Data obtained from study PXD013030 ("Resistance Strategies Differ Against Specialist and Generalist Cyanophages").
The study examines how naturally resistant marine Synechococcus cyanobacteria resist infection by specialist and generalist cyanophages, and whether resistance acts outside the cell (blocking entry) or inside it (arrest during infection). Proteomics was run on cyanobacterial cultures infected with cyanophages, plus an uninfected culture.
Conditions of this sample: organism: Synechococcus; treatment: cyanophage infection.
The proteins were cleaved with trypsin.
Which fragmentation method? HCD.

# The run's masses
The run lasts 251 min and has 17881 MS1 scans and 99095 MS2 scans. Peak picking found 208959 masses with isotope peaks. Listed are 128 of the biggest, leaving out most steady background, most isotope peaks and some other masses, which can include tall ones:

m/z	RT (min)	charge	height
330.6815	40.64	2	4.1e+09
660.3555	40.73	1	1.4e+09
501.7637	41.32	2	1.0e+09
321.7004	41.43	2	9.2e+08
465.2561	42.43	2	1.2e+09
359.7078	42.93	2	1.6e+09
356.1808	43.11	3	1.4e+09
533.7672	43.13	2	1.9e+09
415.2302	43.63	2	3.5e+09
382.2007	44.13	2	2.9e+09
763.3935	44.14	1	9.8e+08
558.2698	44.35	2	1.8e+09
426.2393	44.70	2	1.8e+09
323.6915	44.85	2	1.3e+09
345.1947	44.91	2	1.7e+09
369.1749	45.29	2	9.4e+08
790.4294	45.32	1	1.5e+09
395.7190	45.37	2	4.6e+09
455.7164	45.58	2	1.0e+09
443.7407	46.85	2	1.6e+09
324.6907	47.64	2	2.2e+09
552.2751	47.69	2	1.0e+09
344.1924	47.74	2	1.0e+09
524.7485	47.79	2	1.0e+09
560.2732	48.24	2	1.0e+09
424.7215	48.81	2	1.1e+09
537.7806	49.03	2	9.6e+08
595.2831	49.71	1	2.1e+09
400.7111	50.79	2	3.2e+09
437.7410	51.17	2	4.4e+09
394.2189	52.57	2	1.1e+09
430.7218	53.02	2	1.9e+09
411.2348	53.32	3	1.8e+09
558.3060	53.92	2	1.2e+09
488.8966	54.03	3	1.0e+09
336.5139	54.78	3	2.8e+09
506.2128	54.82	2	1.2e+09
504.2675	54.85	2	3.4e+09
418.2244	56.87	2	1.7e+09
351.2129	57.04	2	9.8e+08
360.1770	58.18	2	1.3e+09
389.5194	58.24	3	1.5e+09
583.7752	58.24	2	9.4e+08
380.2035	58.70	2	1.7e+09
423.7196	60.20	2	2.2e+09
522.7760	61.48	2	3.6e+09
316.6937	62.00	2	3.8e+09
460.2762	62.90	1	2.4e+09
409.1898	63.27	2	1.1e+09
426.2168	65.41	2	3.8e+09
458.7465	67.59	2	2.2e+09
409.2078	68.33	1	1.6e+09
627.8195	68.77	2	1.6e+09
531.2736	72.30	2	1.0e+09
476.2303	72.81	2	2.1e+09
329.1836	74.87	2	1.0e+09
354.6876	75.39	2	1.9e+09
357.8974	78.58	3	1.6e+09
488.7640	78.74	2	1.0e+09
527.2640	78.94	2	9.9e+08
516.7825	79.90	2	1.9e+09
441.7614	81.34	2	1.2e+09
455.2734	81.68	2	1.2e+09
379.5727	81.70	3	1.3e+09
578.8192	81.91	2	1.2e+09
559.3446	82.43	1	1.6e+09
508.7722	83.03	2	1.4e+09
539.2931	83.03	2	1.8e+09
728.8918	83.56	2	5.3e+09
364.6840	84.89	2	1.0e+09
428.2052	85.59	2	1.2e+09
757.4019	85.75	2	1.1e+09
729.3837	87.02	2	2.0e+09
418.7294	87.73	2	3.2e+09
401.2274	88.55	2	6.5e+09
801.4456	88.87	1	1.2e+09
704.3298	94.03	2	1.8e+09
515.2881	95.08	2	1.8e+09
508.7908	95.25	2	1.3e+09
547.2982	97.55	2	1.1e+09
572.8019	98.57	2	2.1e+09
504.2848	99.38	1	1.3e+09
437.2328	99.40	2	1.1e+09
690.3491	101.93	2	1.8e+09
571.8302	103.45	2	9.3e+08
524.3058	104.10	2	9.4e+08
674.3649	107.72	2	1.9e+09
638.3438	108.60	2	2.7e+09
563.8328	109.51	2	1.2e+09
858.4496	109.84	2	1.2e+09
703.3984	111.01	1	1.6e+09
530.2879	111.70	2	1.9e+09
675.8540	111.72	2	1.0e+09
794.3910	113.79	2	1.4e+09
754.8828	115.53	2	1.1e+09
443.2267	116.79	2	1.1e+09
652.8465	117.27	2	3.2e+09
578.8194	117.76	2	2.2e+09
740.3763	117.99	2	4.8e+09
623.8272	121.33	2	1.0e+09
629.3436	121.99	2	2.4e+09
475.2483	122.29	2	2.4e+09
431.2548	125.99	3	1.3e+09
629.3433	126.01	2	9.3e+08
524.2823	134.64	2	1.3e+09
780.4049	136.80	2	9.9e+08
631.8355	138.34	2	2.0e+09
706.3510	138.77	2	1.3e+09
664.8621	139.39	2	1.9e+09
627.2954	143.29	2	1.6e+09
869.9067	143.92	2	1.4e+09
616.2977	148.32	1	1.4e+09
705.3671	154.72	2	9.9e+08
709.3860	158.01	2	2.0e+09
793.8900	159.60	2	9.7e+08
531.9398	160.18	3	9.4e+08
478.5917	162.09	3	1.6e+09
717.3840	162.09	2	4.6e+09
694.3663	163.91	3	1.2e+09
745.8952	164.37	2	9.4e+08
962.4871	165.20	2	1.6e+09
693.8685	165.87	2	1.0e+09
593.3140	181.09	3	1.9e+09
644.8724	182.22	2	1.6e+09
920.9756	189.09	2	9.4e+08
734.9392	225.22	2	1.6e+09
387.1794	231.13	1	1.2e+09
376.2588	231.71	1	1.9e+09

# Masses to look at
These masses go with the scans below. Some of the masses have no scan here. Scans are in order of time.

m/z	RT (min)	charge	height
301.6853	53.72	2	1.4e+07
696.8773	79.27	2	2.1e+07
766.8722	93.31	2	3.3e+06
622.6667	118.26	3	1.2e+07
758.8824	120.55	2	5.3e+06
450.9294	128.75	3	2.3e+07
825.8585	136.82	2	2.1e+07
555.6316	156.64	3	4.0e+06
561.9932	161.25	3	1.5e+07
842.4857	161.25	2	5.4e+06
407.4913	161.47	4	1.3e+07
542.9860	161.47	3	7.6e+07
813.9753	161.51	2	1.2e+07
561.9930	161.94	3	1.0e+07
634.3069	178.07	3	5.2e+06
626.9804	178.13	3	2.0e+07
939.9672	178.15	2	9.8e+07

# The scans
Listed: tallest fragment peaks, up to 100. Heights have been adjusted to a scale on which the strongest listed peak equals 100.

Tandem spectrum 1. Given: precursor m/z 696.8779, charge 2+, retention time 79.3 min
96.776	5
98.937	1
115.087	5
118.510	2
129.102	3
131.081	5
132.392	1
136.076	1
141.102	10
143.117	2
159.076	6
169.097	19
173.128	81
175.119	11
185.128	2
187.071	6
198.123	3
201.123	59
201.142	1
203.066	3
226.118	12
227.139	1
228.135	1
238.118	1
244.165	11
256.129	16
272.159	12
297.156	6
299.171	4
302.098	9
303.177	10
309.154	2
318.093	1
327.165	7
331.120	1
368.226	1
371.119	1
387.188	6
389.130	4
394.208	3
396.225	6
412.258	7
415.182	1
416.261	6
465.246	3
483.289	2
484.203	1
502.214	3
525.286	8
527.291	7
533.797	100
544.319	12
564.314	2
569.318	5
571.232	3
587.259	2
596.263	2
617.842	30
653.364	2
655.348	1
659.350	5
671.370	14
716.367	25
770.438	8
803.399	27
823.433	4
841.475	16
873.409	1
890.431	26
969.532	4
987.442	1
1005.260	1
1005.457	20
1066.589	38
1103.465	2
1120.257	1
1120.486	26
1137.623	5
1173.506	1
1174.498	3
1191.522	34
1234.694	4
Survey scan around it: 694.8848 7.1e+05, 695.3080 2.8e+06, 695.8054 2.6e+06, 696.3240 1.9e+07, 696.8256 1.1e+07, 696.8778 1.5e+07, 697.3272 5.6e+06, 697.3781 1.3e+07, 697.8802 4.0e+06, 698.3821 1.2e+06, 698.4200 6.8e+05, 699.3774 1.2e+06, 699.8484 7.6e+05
Best match: SAPAPQAVTSAPAPK - 0.99
Explained peaks: 244.165 y2; 412.258 y4; 483.289 y5; 671.370 y7; 770.438 y8; 841.475 y9; 969.532 y10; 1066.589 y11; 533.797 y11(2+); 1137.623 y12; 569.318 y12(2+); 617.842 y13(2+); 653.364 y14(2+); 159.076 b2; 256.129 b3; 327.165 b4; 823.433 b9; 129.102 y1-18; 227.139 y2-17; 525.286 y11-17(2+); 238.118 b3-18; 309.154 b4-18; 131.081 a2; 228.135 a3; 299.171 a4; 272.159 internal-AVT; 297.156 internal-APQ; 394.208 internal-PAPQ; 396.225 internal-PQAV; 465.246 internal-PAPQA; 564.314 internal-PAPQAV

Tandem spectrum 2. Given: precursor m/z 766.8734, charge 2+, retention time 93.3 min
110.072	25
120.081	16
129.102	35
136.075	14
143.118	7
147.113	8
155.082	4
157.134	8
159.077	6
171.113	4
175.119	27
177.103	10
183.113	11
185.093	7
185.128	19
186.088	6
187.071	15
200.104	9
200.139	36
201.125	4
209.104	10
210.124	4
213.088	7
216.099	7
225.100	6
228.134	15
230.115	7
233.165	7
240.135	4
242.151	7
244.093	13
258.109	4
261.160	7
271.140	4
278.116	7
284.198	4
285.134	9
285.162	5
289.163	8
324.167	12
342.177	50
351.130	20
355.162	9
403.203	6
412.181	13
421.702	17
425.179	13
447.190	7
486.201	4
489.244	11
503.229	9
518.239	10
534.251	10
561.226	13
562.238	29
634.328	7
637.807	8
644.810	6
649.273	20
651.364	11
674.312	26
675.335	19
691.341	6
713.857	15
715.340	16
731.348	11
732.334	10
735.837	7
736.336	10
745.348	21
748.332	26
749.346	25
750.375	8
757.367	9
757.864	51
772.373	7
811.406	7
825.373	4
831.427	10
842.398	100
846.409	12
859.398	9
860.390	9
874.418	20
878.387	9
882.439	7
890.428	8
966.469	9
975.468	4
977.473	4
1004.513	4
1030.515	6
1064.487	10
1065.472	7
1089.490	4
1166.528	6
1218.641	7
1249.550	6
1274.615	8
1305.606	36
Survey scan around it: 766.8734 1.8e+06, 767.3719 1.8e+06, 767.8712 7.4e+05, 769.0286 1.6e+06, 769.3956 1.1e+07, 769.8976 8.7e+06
Best match: ALVGQSVM[Oxidation]NVDNGGR - 0.65
Explained peaks: 175.119 y1; 289.163 y3; 403.203 y4; 518.239 y5; 731.348 y7; 878.387 y8; 1064.487 y10; 1249.550 y12; 185.128 b2; 284.198 b3; 157.134 a2; 757.864 p-18(2+)

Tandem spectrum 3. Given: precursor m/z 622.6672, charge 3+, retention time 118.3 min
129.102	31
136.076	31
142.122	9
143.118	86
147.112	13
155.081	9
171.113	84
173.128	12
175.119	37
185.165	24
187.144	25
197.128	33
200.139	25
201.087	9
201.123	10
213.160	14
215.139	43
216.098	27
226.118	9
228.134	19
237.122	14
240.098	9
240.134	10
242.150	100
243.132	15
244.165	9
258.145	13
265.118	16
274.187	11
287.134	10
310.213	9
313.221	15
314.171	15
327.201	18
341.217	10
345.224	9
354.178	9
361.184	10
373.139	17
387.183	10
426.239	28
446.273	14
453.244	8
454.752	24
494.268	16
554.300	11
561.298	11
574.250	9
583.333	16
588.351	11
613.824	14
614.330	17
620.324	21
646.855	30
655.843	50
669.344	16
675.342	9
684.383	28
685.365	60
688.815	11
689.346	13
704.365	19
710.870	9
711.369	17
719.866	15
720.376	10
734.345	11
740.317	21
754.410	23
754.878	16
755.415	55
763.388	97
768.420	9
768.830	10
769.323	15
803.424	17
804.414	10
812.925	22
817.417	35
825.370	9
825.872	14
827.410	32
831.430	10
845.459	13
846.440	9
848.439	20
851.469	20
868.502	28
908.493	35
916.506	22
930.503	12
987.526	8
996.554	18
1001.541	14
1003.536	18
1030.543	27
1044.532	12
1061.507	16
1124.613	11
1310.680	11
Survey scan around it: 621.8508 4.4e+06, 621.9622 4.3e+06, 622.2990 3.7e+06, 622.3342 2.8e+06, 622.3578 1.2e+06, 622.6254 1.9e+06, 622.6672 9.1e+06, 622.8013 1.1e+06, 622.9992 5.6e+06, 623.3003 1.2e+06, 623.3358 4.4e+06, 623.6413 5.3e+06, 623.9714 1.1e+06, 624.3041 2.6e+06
Best match: GLAVSQADQQLATHTAVR - 0.99
Explained peaks: 175.119 y1; 274.187 y2; 345.224 y3; 446.273 y4; 583.333 y5; 684.383 y6; 755.415 y7; 868.502 y8; 996.554 y9; 1124.613 y10; 620.324 y11(2+); 1310.680 y12; 655.843 y12(2+); 719.866 y13(2+); 763.388 y14(2+); 812.925 y15(2+); 848.439 y16(2+); 171.113 b2; 242.150 b3; 341.217 b4; 710.870 b14(2+); 846.440 b17(2+); 851.469 y8-17; 426.239 y8-17(2+); 554.300 y10-17(2+); 754.878 y14-17(2+); 804.414 y15-17(2+); 143.118 a2; 313.221 a4; 216.098 internal-SQ; 240.134 internal-AVS-18; 258.145 internal-AVS; 287.134 internal-SQA

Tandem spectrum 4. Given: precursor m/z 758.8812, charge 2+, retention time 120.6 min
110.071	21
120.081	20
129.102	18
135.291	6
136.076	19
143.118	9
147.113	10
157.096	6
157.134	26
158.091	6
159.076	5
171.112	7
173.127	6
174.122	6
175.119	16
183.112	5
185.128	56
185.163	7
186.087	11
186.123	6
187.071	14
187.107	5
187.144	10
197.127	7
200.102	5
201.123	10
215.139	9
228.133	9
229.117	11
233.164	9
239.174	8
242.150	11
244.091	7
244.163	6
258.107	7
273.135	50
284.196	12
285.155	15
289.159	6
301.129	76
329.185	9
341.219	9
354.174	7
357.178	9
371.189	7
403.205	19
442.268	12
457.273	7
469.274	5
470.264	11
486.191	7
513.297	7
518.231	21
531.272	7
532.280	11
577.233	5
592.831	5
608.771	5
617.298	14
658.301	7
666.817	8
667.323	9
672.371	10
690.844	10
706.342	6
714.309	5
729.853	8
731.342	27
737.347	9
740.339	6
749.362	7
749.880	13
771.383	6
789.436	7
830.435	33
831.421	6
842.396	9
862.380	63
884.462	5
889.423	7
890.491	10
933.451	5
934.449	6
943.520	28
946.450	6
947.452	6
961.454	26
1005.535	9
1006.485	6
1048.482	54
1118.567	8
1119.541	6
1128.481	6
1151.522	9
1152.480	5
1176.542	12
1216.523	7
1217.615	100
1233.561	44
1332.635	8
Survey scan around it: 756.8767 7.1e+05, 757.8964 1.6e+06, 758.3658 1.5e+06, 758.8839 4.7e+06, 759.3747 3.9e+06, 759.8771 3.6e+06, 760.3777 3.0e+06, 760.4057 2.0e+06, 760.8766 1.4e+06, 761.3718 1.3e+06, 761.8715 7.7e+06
Best match: ALVGQSVMNVDNGGR - 0.99
Explained peaks: 175.119 y1; 289.159 y3; 403.205 y4; 518.231 y5; 617.298 y6; 731.342 y7; 862.380 y8; 961.454 y9; 1048.482 y10; 1176.542 y11; 1233.561 y12; 1332.635 y13; 666.817 y13(2+); 185.128 b2; 284.196 b3; 341.219 b4; 469.274 b5; 158.091 y1-17; 714.309 y7-17; 1216.523 y12-17; 608.771 y12-17(2+); 658.301 y13-17(2+); 157.134 a2; 749.880 p-18(2+); 285.155 internal-VGQ; 667.323 y13(2+) 13C

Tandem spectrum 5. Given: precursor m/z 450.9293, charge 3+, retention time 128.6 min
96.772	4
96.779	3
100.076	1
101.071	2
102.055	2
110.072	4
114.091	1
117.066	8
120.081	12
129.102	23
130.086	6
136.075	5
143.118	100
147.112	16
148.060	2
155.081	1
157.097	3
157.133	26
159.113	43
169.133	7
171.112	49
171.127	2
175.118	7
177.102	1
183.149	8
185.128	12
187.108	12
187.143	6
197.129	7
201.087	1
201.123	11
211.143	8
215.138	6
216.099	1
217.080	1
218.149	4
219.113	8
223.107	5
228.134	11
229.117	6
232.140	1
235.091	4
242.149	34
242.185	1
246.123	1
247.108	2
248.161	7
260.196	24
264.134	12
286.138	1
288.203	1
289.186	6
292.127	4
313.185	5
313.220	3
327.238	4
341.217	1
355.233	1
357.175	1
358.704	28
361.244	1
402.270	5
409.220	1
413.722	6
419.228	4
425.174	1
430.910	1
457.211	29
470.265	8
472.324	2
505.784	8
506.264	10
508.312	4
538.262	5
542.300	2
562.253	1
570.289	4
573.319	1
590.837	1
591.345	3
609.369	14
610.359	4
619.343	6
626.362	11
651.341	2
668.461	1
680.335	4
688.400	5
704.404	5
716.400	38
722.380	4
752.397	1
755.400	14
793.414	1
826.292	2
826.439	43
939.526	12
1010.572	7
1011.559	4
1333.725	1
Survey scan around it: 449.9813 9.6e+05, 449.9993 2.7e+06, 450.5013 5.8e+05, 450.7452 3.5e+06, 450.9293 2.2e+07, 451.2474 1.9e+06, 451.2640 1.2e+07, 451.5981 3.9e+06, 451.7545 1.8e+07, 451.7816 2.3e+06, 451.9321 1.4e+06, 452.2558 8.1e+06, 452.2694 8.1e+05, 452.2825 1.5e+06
Best match: AVGLAIAESHLAAK - 0.99
Explained peaks: 147.112 y1; 218.149 y2; 289.186 y3; 402.270 y4; 626.362 y6; 755.400 y7; 826.439 y8; 413.722 y8(2+); 939.526 y9; 470.265 y9(2+); 505.784 y10(2+); 590.837 y12(2+); 171.112 b2; 228.134 b3; 341.217 b4; 129.102 y1-18; 130.086 y1-17; 201.123 y2-17; 143.118 a2; 313.220 a4; 242.149 internal-GLA; 355.233 internal-GLAI; 409.220 internal-SHLA; 425.174 internal-AESH; 102.055 immonium E; 110.072 immonium H

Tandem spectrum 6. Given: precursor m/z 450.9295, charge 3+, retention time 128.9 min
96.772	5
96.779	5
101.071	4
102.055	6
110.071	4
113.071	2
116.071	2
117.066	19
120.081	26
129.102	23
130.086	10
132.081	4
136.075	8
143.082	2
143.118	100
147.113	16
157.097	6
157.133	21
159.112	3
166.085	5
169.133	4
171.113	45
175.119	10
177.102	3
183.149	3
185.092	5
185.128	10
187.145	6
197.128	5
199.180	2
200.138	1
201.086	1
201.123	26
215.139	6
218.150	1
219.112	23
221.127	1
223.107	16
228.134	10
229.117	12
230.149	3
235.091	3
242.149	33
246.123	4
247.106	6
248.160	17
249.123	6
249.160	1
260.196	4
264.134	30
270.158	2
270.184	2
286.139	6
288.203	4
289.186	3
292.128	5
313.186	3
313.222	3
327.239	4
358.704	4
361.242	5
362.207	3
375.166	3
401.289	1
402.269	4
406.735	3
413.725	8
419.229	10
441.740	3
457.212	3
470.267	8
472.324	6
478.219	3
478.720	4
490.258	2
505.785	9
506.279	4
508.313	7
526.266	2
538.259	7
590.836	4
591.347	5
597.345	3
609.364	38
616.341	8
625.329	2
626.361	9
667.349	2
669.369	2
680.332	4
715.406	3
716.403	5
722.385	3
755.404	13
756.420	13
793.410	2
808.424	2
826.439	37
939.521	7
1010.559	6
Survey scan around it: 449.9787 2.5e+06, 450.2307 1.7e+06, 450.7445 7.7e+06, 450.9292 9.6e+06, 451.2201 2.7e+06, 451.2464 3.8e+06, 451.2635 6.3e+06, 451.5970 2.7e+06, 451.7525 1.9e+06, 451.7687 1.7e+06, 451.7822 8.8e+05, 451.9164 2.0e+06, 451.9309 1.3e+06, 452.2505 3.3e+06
The same precursor as scan 5 and at about the same time. Shared peaks include that scan's y6, y7, y8, y8(2+), y9, y9(2+), y10(2+) and y12(2+).
Best match: AVGLAIAESHLAAK - 0.99
Explained peaks: 147.113 y1; 218.150 y2; 289.186 y3; 402.269 y4; 626.361 y6; 755.404 y7; 826.439 y8; 413.725 y8(2+); 939.521 y9; 470.267 y9(2+); 1010.559 y10; 505.785 y10(2+); 590.836 y12(2+); 171.113 b2; 228.134 b3; 129.102 y1-18; 130.086 y1-17; 201.123 y2-17; 808.424 y8-18; 143.118 a2; 200.138 a3; 242.149 internal-GLA; 102.055 immonium E; 110.071 immonium H

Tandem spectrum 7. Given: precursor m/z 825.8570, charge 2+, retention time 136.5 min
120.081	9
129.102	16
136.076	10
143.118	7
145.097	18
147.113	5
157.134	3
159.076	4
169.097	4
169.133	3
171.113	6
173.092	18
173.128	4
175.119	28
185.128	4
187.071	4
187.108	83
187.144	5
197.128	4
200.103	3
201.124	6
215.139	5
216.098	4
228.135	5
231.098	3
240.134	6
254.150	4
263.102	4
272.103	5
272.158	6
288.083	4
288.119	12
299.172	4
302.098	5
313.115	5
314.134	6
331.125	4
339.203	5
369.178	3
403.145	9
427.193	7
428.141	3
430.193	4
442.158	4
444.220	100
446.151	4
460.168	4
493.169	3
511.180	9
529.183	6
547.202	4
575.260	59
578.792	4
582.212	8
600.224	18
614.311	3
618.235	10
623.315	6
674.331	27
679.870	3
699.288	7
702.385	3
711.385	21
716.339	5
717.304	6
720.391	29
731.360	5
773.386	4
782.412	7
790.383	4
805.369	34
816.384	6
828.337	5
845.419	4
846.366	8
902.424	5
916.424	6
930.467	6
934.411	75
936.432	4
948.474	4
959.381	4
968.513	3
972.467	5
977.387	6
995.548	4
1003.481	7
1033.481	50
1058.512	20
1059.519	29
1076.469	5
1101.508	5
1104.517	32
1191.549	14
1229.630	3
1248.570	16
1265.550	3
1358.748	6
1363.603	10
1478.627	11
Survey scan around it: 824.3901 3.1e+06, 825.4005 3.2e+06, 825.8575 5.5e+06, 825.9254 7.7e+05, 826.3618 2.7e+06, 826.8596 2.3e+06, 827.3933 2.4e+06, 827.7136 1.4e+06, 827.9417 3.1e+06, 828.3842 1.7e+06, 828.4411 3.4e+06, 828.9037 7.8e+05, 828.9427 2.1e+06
Best match: TADDGSAVEMVMPGDR - 0.99
Explained peaks: 175.119 y1; 444.220 y4; 575.260 y5; 674.331 y6; 805.369 y7; 934.411 y8; 1033.481 y9; 1104.517 y10; 1191.549 y11; 1248.570 y12; 1363.603 y13; 1478.627 y14; 173.092 b2; 288.119 b3; 403.145 b4; 460.168 b5; 547.202 b6; 618.235 b7; 717.304 b8; 977.387 b10; 427.193 y4-17; 442.158 b5-18; 529.183 b6-18; 600.224 b7-18; 699.288 b8-18; 828.337 b9-18; 959.381 b10-18; 145.097 a2; 143.118 internal-AV-28; 159.076 internal-SA; 171.113 internal-AV; 187.071 internal-AD; 216.098 internal-GSA; 288.083 internal-DDG; 302.098 internal-ADD; 331.125 internal-DGSA

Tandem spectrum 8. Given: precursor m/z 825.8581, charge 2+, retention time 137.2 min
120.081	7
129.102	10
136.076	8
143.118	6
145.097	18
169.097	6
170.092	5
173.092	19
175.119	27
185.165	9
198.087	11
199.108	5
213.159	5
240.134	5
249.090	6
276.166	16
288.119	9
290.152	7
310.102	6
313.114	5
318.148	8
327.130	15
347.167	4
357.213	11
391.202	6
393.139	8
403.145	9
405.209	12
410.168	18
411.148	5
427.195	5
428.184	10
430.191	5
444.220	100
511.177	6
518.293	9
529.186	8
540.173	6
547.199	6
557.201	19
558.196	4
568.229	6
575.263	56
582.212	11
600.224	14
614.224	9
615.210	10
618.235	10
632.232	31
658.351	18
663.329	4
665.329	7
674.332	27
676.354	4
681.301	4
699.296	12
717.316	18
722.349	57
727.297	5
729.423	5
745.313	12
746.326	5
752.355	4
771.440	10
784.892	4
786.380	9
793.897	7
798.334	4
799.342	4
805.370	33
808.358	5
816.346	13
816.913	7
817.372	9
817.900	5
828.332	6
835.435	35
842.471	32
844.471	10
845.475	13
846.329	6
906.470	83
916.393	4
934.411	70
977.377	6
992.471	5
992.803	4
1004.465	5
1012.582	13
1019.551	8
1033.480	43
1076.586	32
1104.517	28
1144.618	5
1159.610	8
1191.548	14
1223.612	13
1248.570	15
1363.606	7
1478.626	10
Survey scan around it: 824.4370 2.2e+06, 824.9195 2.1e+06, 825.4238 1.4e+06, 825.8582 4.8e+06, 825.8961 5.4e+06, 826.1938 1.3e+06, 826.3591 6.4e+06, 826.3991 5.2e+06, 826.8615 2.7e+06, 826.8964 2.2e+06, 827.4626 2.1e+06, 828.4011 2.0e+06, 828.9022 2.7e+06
The same precursor as scan 7. The peaks in common include scan 7's y7, y8, y9, y10, y11, y12, y13 and y14.
Best match: TADDGSAVEMVMPGDR - 0.99
Explained peaks: 175.119 y1; 347.167 y3; 444.220 y4; 575.263 y5; 674.332 y6; 805.370 y7; 934.411 y8; 1033.480 y9; 1104.517 y10; 1191.548 y11; 1248.570 y12; 1363.606 y13; 1478.626 y14; 173.092 b2; 288.119 b3; 403.145 b4; 547.199 b6; 618.235 b7; 427.195 y4-17; 916.393 y8-18; 529.186 b6-18; 600.224 b7-18; 699.296 b8-18; 828.332 b9-18; 145.097 a2

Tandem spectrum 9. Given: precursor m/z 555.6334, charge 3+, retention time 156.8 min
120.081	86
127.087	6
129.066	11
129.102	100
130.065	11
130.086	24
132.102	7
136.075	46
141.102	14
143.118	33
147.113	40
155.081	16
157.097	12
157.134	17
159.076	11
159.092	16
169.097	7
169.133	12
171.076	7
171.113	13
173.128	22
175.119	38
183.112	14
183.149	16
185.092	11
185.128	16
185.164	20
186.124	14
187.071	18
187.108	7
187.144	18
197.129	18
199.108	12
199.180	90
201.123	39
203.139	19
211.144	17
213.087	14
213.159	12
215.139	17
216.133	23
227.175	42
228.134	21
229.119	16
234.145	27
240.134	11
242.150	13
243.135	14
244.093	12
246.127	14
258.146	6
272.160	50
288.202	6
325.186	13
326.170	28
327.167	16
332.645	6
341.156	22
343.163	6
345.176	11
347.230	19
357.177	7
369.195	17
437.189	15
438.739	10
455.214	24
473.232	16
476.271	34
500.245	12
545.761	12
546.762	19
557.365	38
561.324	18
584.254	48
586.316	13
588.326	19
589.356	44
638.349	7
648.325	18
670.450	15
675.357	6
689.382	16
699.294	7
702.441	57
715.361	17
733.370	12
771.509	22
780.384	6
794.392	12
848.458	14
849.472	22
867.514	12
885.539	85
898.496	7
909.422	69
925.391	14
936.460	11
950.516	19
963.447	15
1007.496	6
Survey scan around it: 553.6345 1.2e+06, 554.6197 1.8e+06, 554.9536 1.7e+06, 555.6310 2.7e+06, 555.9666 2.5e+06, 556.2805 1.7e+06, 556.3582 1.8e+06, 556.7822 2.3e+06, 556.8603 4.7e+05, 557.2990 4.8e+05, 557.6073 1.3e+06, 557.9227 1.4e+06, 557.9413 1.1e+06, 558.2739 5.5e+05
Best match: SKEQIETM[Oxidation]LLELSK - 0.99
Explained peaks: 147.113 y1; 234.145 y2; 347.230 y3; 476.271 y4; 589.356 y5; 702.441 y6; 849.472 y7; 950.516 y8; 216.133 b2; 345.176 b3; 473.232 b4; 586.316 b5; 715.361 b6; 963.447 b8; 129.102 y1-18; 130.086 y1-17; 199.108 b2-17; 327.167 b3-18

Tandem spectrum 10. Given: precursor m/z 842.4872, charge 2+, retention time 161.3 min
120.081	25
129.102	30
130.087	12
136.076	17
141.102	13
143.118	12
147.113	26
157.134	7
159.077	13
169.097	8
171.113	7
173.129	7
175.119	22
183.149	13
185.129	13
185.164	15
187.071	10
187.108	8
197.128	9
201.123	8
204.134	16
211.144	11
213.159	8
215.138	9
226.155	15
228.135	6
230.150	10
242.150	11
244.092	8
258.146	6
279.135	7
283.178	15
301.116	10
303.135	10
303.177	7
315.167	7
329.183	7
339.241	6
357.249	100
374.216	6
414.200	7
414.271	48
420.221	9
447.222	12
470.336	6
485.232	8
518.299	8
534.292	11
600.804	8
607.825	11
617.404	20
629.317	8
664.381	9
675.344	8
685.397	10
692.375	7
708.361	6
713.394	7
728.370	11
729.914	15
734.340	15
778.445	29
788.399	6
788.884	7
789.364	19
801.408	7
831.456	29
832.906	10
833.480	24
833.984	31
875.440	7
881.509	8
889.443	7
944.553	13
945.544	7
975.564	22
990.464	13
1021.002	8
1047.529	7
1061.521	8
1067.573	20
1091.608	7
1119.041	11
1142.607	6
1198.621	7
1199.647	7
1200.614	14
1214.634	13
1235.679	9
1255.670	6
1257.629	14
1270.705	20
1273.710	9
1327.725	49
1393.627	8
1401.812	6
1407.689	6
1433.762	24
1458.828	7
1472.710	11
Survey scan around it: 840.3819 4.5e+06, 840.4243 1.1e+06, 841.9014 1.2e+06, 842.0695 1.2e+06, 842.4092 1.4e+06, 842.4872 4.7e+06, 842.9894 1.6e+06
Best match: none found

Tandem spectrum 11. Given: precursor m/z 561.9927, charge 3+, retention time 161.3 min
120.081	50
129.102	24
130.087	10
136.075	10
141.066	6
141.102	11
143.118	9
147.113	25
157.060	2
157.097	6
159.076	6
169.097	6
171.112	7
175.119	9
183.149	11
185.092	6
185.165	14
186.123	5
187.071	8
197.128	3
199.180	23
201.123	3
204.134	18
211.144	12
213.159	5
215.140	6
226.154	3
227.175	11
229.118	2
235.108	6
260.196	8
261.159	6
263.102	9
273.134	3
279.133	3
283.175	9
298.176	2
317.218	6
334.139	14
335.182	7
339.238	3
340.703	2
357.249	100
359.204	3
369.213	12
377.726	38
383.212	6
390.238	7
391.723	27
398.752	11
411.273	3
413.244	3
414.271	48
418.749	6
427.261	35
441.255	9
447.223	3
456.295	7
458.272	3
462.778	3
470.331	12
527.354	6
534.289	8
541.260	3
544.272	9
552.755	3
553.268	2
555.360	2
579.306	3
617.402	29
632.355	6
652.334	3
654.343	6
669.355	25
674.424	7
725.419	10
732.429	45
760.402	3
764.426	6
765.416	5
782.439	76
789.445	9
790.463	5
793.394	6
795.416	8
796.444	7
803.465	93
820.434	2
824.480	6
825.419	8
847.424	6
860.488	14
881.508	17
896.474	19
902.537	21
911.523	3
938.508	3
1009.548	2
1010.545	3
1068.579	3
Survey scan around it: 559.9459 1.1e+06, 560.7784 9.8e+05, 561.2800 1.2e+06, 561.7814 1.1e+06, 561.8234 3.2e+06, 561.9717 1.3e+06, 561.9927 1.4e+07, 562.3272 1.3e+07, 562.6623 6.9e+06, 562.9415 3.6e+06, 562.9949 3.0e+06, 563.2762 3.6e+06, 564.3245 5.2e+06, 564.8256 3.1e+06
Best match: [Carbamidomethyl]-KPKEELVADFLPLK - 0.50; or K[Carbamidomethyl]PKEELVADFLPLK - 0.20
Explained peaks (top candidate): 147.113 y1; 260.196 y2; 357.249 y3; 470.331 y4; 617.402 y5; 732.429 y6; 803.465 y7; 902.537 y8; 186.123 b1; 283.175 b2; 411.273 b3; 669.355 b5; 335.182 b5(2+); 782.439 b6; 391.723 b6(2+); 881.508 b7; 441.255 b7(2+); 534.289 b9(2+); 129.102 y1-18; 130.087 y1-17; 339.238 y3-18; 652.334 b5-17; 764.426 b6-18; 765.416 b6-17; 383.212 b6-17(2+); 143.118 internal-VA-28; 159.076 internal-AD-28; 171.112 internal-VA; 183.149 internal-LP-28; 185.165 internal-LV-28; 187.071 internal-AD; 211.144 internal-LP; 213.159 internal-LV; 226.154 internal-PK; 235.108 internal-DF-28; 261.159 internal-FL; 263.102 internal-DF; 334.139 internal-ADF; 447.223 internal-ADFL; 120.081 immonium F

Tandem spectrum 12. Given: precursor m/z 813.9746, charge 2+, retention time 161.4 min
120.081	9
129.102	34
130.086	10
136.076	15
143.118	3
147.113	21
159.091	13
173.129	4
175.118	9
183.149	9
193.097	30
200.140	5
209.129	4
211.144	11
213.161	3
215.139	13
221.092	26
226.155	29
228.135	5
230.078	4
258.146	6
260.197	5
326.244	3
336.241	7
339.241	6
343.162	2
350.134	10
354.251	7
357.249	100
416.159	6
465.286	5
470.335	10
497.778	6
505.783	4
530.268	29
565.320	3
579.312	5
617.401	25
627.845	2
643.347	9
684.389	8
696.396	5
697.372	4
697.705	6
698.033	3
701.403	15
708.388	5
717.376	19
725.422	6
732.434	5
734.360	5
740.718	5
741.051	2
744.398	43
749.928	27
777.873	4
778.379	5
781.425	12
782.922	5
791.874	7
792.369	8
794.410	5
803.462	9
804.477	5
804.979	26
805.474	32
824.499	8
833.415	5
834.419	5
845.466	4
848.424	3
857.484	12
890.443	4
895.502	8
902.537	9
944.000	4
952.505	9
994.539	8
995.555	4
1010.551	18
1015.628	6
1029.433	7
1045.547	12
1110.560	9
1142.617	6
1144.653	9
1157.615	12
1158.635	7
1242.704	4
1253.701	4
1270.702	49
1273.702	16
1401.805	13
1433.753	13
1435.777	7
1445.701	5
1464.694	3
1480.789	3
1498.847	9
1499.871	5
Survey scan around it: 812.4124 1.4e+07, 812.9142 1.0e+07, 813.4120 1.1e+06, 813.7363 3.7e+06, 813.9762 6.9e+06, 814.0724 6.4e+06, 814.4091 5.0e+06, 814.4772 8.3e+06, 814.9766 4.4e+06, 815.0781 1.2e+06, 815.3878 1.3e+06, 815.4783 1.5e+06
Best match: KPKEELVADFLPLK - 0.99
Explained peaks: 147.113 y1; 260.197 y2; 357.249 y3; 470.335 y4; 617.401 y5; 732.434 y6; 803.462 y7; 902.537 y8; 1015.628 y9; 1144.653 y10; 1273.702 y11; 1401.805 y12; 701.403 y12(2+); 1498.847 y13; 749.928 y13(2+); 226.155 b2; 354.251 b3; 725.422 b6; 824.499 b7; 1010.551 b9; 505.783 b9(2+); 1157.615 b10; 579.312 b10(2+); 1270.702 b11; 684.389 b12(2+); 129.102 y1-18; 130.086 y1-17; 339.241 y3-18; 209.129 b2-17; 336.241 b3-18; 465.286 b4-18; 708.388 b6-17; 1253.701 b11-17; 1242.704 a11; 804.979 p-18(2+); 805.474 p-17(2+); 183.149 internal-LP-28; 211.144 internal-LP; 213.161 internal-LV; 258.146 internal-KE; 696.396 internal-PKEELV; 120.081 immonium F

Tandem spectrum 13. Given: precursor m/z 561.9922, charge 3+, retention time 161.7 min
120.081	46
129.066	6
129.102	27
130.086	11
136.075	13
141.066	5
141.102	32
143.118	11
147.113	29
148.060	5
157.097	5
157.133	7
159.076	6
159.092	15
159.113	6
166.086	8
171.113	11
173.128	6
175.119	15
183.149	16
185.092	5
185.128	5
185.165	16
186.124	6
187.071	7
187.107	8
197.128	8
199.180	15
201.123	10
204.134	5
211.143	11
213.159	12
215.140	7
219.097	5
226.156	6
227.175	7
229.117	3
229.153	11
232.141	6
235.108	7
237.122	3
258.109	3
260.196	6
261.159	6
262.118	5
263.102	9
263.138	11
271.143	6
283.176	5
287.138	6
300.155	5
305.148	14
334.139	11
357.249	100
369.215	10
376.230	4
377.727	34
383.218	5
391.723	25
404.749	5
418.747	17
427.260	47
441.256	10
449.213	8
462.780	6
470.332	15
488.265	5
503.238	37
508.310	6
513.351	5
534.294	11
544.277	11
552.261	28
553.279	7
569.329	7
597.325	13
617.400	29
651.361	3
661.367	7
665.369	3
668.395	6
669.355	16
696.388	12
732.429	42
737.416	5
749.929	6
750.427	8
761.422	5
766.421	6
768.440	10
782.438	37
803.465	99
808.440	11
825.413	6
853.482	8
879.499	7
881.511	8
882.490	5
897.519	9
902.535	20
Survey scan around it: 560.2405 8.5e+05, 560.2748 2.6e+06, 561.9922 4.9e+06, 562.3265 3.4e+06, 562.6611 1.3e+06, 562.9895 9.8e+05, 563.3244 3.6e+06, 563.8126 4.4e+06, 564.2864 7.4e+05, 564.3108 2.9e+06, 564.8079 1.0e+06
Compared with scan 12, this peptide measures about 57.02 Da heavier. Shared peaks include scan 12's y2, y3, y4, y5, y6, y7, y8 and y13(2+). Shifted by that mass, divided by the ion's charge: scan 12's b2 to 283.176, b6 to 782.438, b7 to 881.511, b9(2+) to 534.294.
Best match: K[Carbamidomethyl]PKEELVADFLPLK - 0.60; or [Carbamidomethyl]-KPKEELVADFLPLK - 0.30
Explained peaks (top candidate): 147.113 y1; 260.196 y2; 357.249 y3; 470.332 y4; 617.400 y5; 732.429 y6; 803.465 y7; 902.535 y8; 508.310 y9(2+); 749.929 y13(2+); 283.176 b2; 669.355 b5; 782.438 b6; 391.723 b6(2+); 881.511 b7; 441.256 b7(2+); 534.294 b9(2+); 129.102 y1-18; 130.086 y1-17; 143.118 internal-VA-28; 159.076 internal-AD-28; 171.113 internal-VA; 183.149 internal-LP-28; 185.165 internal-LV-28; 187.071 internal-AD; 211.143 internal-LP; 213.159 internal-LV; 226.156 internal-PK; 235.108 internal-DF-28; 261.159 internal-FL; 263.102 internal-DF; 334.139 internal-ADF; 597.325 internal-PKEEL; 696.388 internal-PKEELV; 120.081 immonium F; 750.427 y13(2+) 13C

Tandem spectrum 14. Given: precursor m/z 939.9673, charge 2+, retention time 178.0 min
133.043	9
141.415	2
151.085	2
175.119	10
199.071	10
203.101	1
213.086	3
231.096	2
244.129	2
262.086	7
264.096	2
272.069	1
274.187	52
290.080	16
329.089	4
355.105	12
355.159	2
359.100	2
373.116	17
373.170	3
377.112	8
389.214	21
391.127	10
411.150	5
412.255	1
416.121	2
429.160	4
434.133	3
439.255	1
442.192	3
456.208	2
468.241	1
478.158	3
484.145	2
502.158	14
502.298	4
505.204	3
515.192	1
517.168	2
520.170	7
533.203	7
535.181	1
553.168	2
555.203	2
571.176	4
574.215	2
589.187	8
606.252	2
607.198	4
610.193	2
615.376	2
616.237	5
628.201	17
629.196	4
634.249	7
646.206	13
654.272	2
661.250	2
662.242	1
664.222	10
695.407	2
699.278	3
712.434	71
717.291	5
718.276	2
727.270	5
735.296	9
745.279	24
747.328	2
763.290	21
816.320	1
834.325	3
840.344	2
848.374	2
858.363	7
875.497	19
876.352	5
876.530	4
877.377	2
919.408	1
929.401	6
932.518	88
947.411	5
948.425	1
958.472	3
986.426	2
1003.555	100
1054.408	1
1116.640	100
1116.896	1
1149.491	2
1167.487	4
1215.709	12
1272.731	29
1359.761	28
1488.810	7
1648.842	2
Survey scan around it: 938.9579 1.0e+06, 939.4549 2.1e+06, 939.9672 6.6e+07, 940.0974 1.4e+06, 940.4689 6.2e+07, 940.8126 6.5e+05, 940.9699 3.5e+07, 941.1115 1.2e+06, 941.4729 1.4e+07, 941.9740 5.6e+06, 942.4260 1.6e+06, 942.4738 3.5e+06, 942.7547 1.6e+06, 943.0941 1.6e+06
Best match: ETC[Carbamidomethyl]ESGVIAGYPLIDVR - 0.99
Explained peaks: 175.119 y1; 274.187 y2; 389.214 y3; 502.298 y4; 615.376 y5; 712.434 y6; 875.497 y7; 932.518 y8; 1003.555 y9; 1116.640 y10; 1215.709 y11; 1272.731 y12; 1359.761 y13; 1488.810 y14; 1648.842 y15; 231.096 b2; 391.127 b3; 520.170 b4; 607.198 b5; 664.222 b6; 763.290 b7; 947.411 b9; 1167.487 b11; 695.407 y6-17; 213.086 b2-18; 373.116 b3-18; 502.158 b4-18; 589.187 b5-18; 745.279 b7-18; 858.363 b8-18; 929.401 b9-18; 986.426 b10-18; 1149.491 b11-18; 203.101 a2; 735.296 a7; 244.129 internal-SGV; 262.086 internal-TC[Carbamidomethyl]; 272.069 internal-C[Carbamidomethyl]E-18; 290.080 internal-C[Carbamidomethyl]E; 359.100 internal-C[Carbamidomethyl]ES-18; 373.170 internal-ESGV; 377.112 internal-C[Carbamidomethyl]ES; 434.133 internal-C[Carbamidomethyl]ESG; 439.255 internal-PLID; 478.158 internal-TC[Carbamidomethyl]ES; 133.043 immonium C(cam)

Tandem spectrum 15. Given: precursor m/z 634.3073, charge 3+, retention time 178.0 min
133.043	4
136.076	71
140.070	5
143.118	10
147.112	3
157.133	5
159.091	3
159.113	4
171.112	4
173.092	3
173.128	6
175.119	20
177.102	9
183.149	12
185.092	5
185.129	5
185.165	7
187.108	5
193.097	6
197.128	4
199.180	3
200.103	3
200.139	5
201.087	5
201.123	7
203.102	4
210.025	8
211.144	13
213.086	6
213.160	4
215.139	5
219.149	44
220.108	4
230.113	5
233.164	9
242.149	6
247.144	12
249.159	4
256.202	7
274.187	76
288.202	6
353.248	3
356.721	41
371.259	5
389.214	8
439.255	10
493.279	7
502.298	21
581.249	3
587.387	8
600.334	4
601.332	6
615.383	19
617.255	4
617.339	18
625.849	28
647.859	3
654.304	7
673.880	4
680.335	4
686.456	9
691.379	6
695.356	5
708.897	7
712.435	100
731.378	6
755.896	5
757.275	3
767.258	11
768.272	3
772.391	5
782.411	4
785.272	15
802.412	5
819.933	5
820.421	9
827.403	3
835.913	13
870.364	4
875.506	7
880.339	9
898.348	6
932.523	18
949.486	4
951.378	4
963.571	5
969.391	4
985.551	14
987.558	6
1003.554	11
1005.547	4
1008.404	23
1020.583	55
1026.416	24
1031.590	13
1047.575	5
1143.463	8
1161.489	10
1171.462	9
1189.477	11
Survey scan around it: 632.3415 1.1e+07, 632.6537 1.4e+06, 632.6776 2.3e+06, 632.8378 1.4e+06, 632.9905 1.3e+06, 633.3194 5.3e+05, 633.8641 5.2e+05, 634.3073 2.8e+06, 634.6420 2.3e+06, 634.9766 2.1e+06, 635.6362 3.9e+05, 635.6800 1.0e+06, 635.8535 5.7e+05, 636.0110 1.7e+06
Best match: no confident match

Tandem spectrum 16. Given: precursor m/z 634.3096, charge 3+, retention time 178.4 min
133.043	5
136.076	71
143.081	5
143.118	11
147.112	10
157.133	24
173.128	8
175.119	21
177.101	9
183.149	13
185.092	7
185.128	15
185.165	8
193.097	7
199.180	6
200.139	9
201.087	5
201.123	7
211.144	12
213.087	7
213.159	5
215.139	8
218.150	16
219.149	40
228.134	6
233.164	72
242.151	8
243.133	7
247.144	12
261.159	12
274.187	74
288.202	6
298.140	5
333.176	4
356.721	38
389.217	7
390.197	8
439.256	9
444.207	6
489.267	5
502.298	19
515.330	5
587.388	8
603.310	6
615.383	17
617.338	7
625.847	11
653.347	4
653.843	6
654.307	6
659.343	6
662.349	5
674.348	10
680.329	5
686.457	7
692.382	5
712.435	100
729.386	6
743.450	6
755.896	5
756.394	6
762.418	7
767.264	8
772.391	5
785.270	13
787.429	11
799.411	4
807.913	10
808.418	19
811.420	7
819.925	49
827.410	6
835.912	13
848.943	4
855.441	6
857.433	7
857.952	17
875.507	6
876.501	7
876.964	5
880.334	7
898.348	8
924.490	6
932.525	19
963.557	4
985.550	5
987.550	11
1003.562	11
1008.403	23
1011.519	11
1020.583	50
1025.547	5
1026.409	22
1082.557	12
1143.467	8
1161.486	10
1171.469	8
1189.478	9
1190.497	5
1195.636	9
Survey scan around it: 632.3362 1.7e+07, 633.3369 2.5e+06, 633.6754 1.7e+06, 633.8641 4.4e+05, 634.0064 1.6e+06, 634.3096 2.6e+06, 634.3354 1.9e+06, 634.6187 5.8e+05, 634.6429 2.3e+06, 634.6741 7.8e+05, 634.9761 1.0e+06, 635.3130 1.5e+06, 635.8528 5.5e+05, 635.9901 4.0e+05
Relative to scan 14, this peptide measures about 21.99 Da heavier. Recurring here: scan 14's y1, y2, y3, y4, y5, y6, y8 and y9. Shifted by that mass: that scan's b7 to 785.270, b11 to 1189.478.
Best match: ETC[Carbamidomethyl]ESGVIAGYPLIDVR plus a sodium ion in place of a proton (+21.982 Da), site not determined - 0.90
Explained peaks: 175.119 y1; 274.187 y2; 389.217 y3; 502.298 y4; 615.383 y5; 712.435 y6; 356.721 y6(2+); 932.525 y8; 1003.562 y9; 755.896 y14(2+); 835.912 y15(2+); 785.270 b7; 1026.409 b10; 1189.478 b11; 985.550 y9-18; 213.087 b2-18; 767.264 b7-18; 1008.403 b10-18; 1171.469 b11-18; 1161.486 a11; 242.151 internal-IAG; 439.256 internal-PLID; 133.043 immonium C(cam); 136.076 immonium Y; 756.394 y14(2+) 13C

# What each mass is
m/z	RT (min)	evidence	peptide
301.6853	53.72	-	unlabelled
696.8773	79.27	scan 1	SAPAPQAVTSAPAPK
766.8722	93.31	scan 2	ALVGQSVM[Oxidation]NVDNGGR (uncertain)
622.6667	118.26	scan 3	GLAVSQADQQLATHTAVR
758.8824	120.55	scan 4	ALVGQSVMNVDNGGR
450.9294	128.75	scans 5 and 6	AVGLAIAESHLAAK
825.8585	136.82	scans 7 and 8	TADDGSAVEMVMPGDR
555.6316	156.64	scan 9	SKEQIETM[Oxidation]LLELSK
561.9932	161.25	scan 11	[Carbamidomethyl]-KPKEELVADFLPLK (uncertain)
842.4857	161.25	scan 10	unlabelled
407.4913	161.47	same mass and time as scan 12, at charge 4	KPKEELVADFLPLK
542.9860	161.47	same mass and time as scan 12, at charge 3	KPKEELVADFLPLK
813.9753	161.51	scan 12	KPKEELVADFLPLK
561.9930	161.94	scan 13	K[Carbamidomethyl]PKEELVADFLPLK (site uncertain)
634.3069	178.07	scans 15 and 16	ETC[Carbamidomethyl]ESGVIAGYPLIDVR, carrying a sodium ion in place of a proton (+21.982 Da) at an undetermined site
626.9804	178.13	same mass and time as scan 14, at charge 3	ETC[Carbamidomethyl]ESGVIAGYPLIDVR
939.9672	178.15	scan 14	ETC[Carbamidomethyl]ESGVIAGYPLIDVR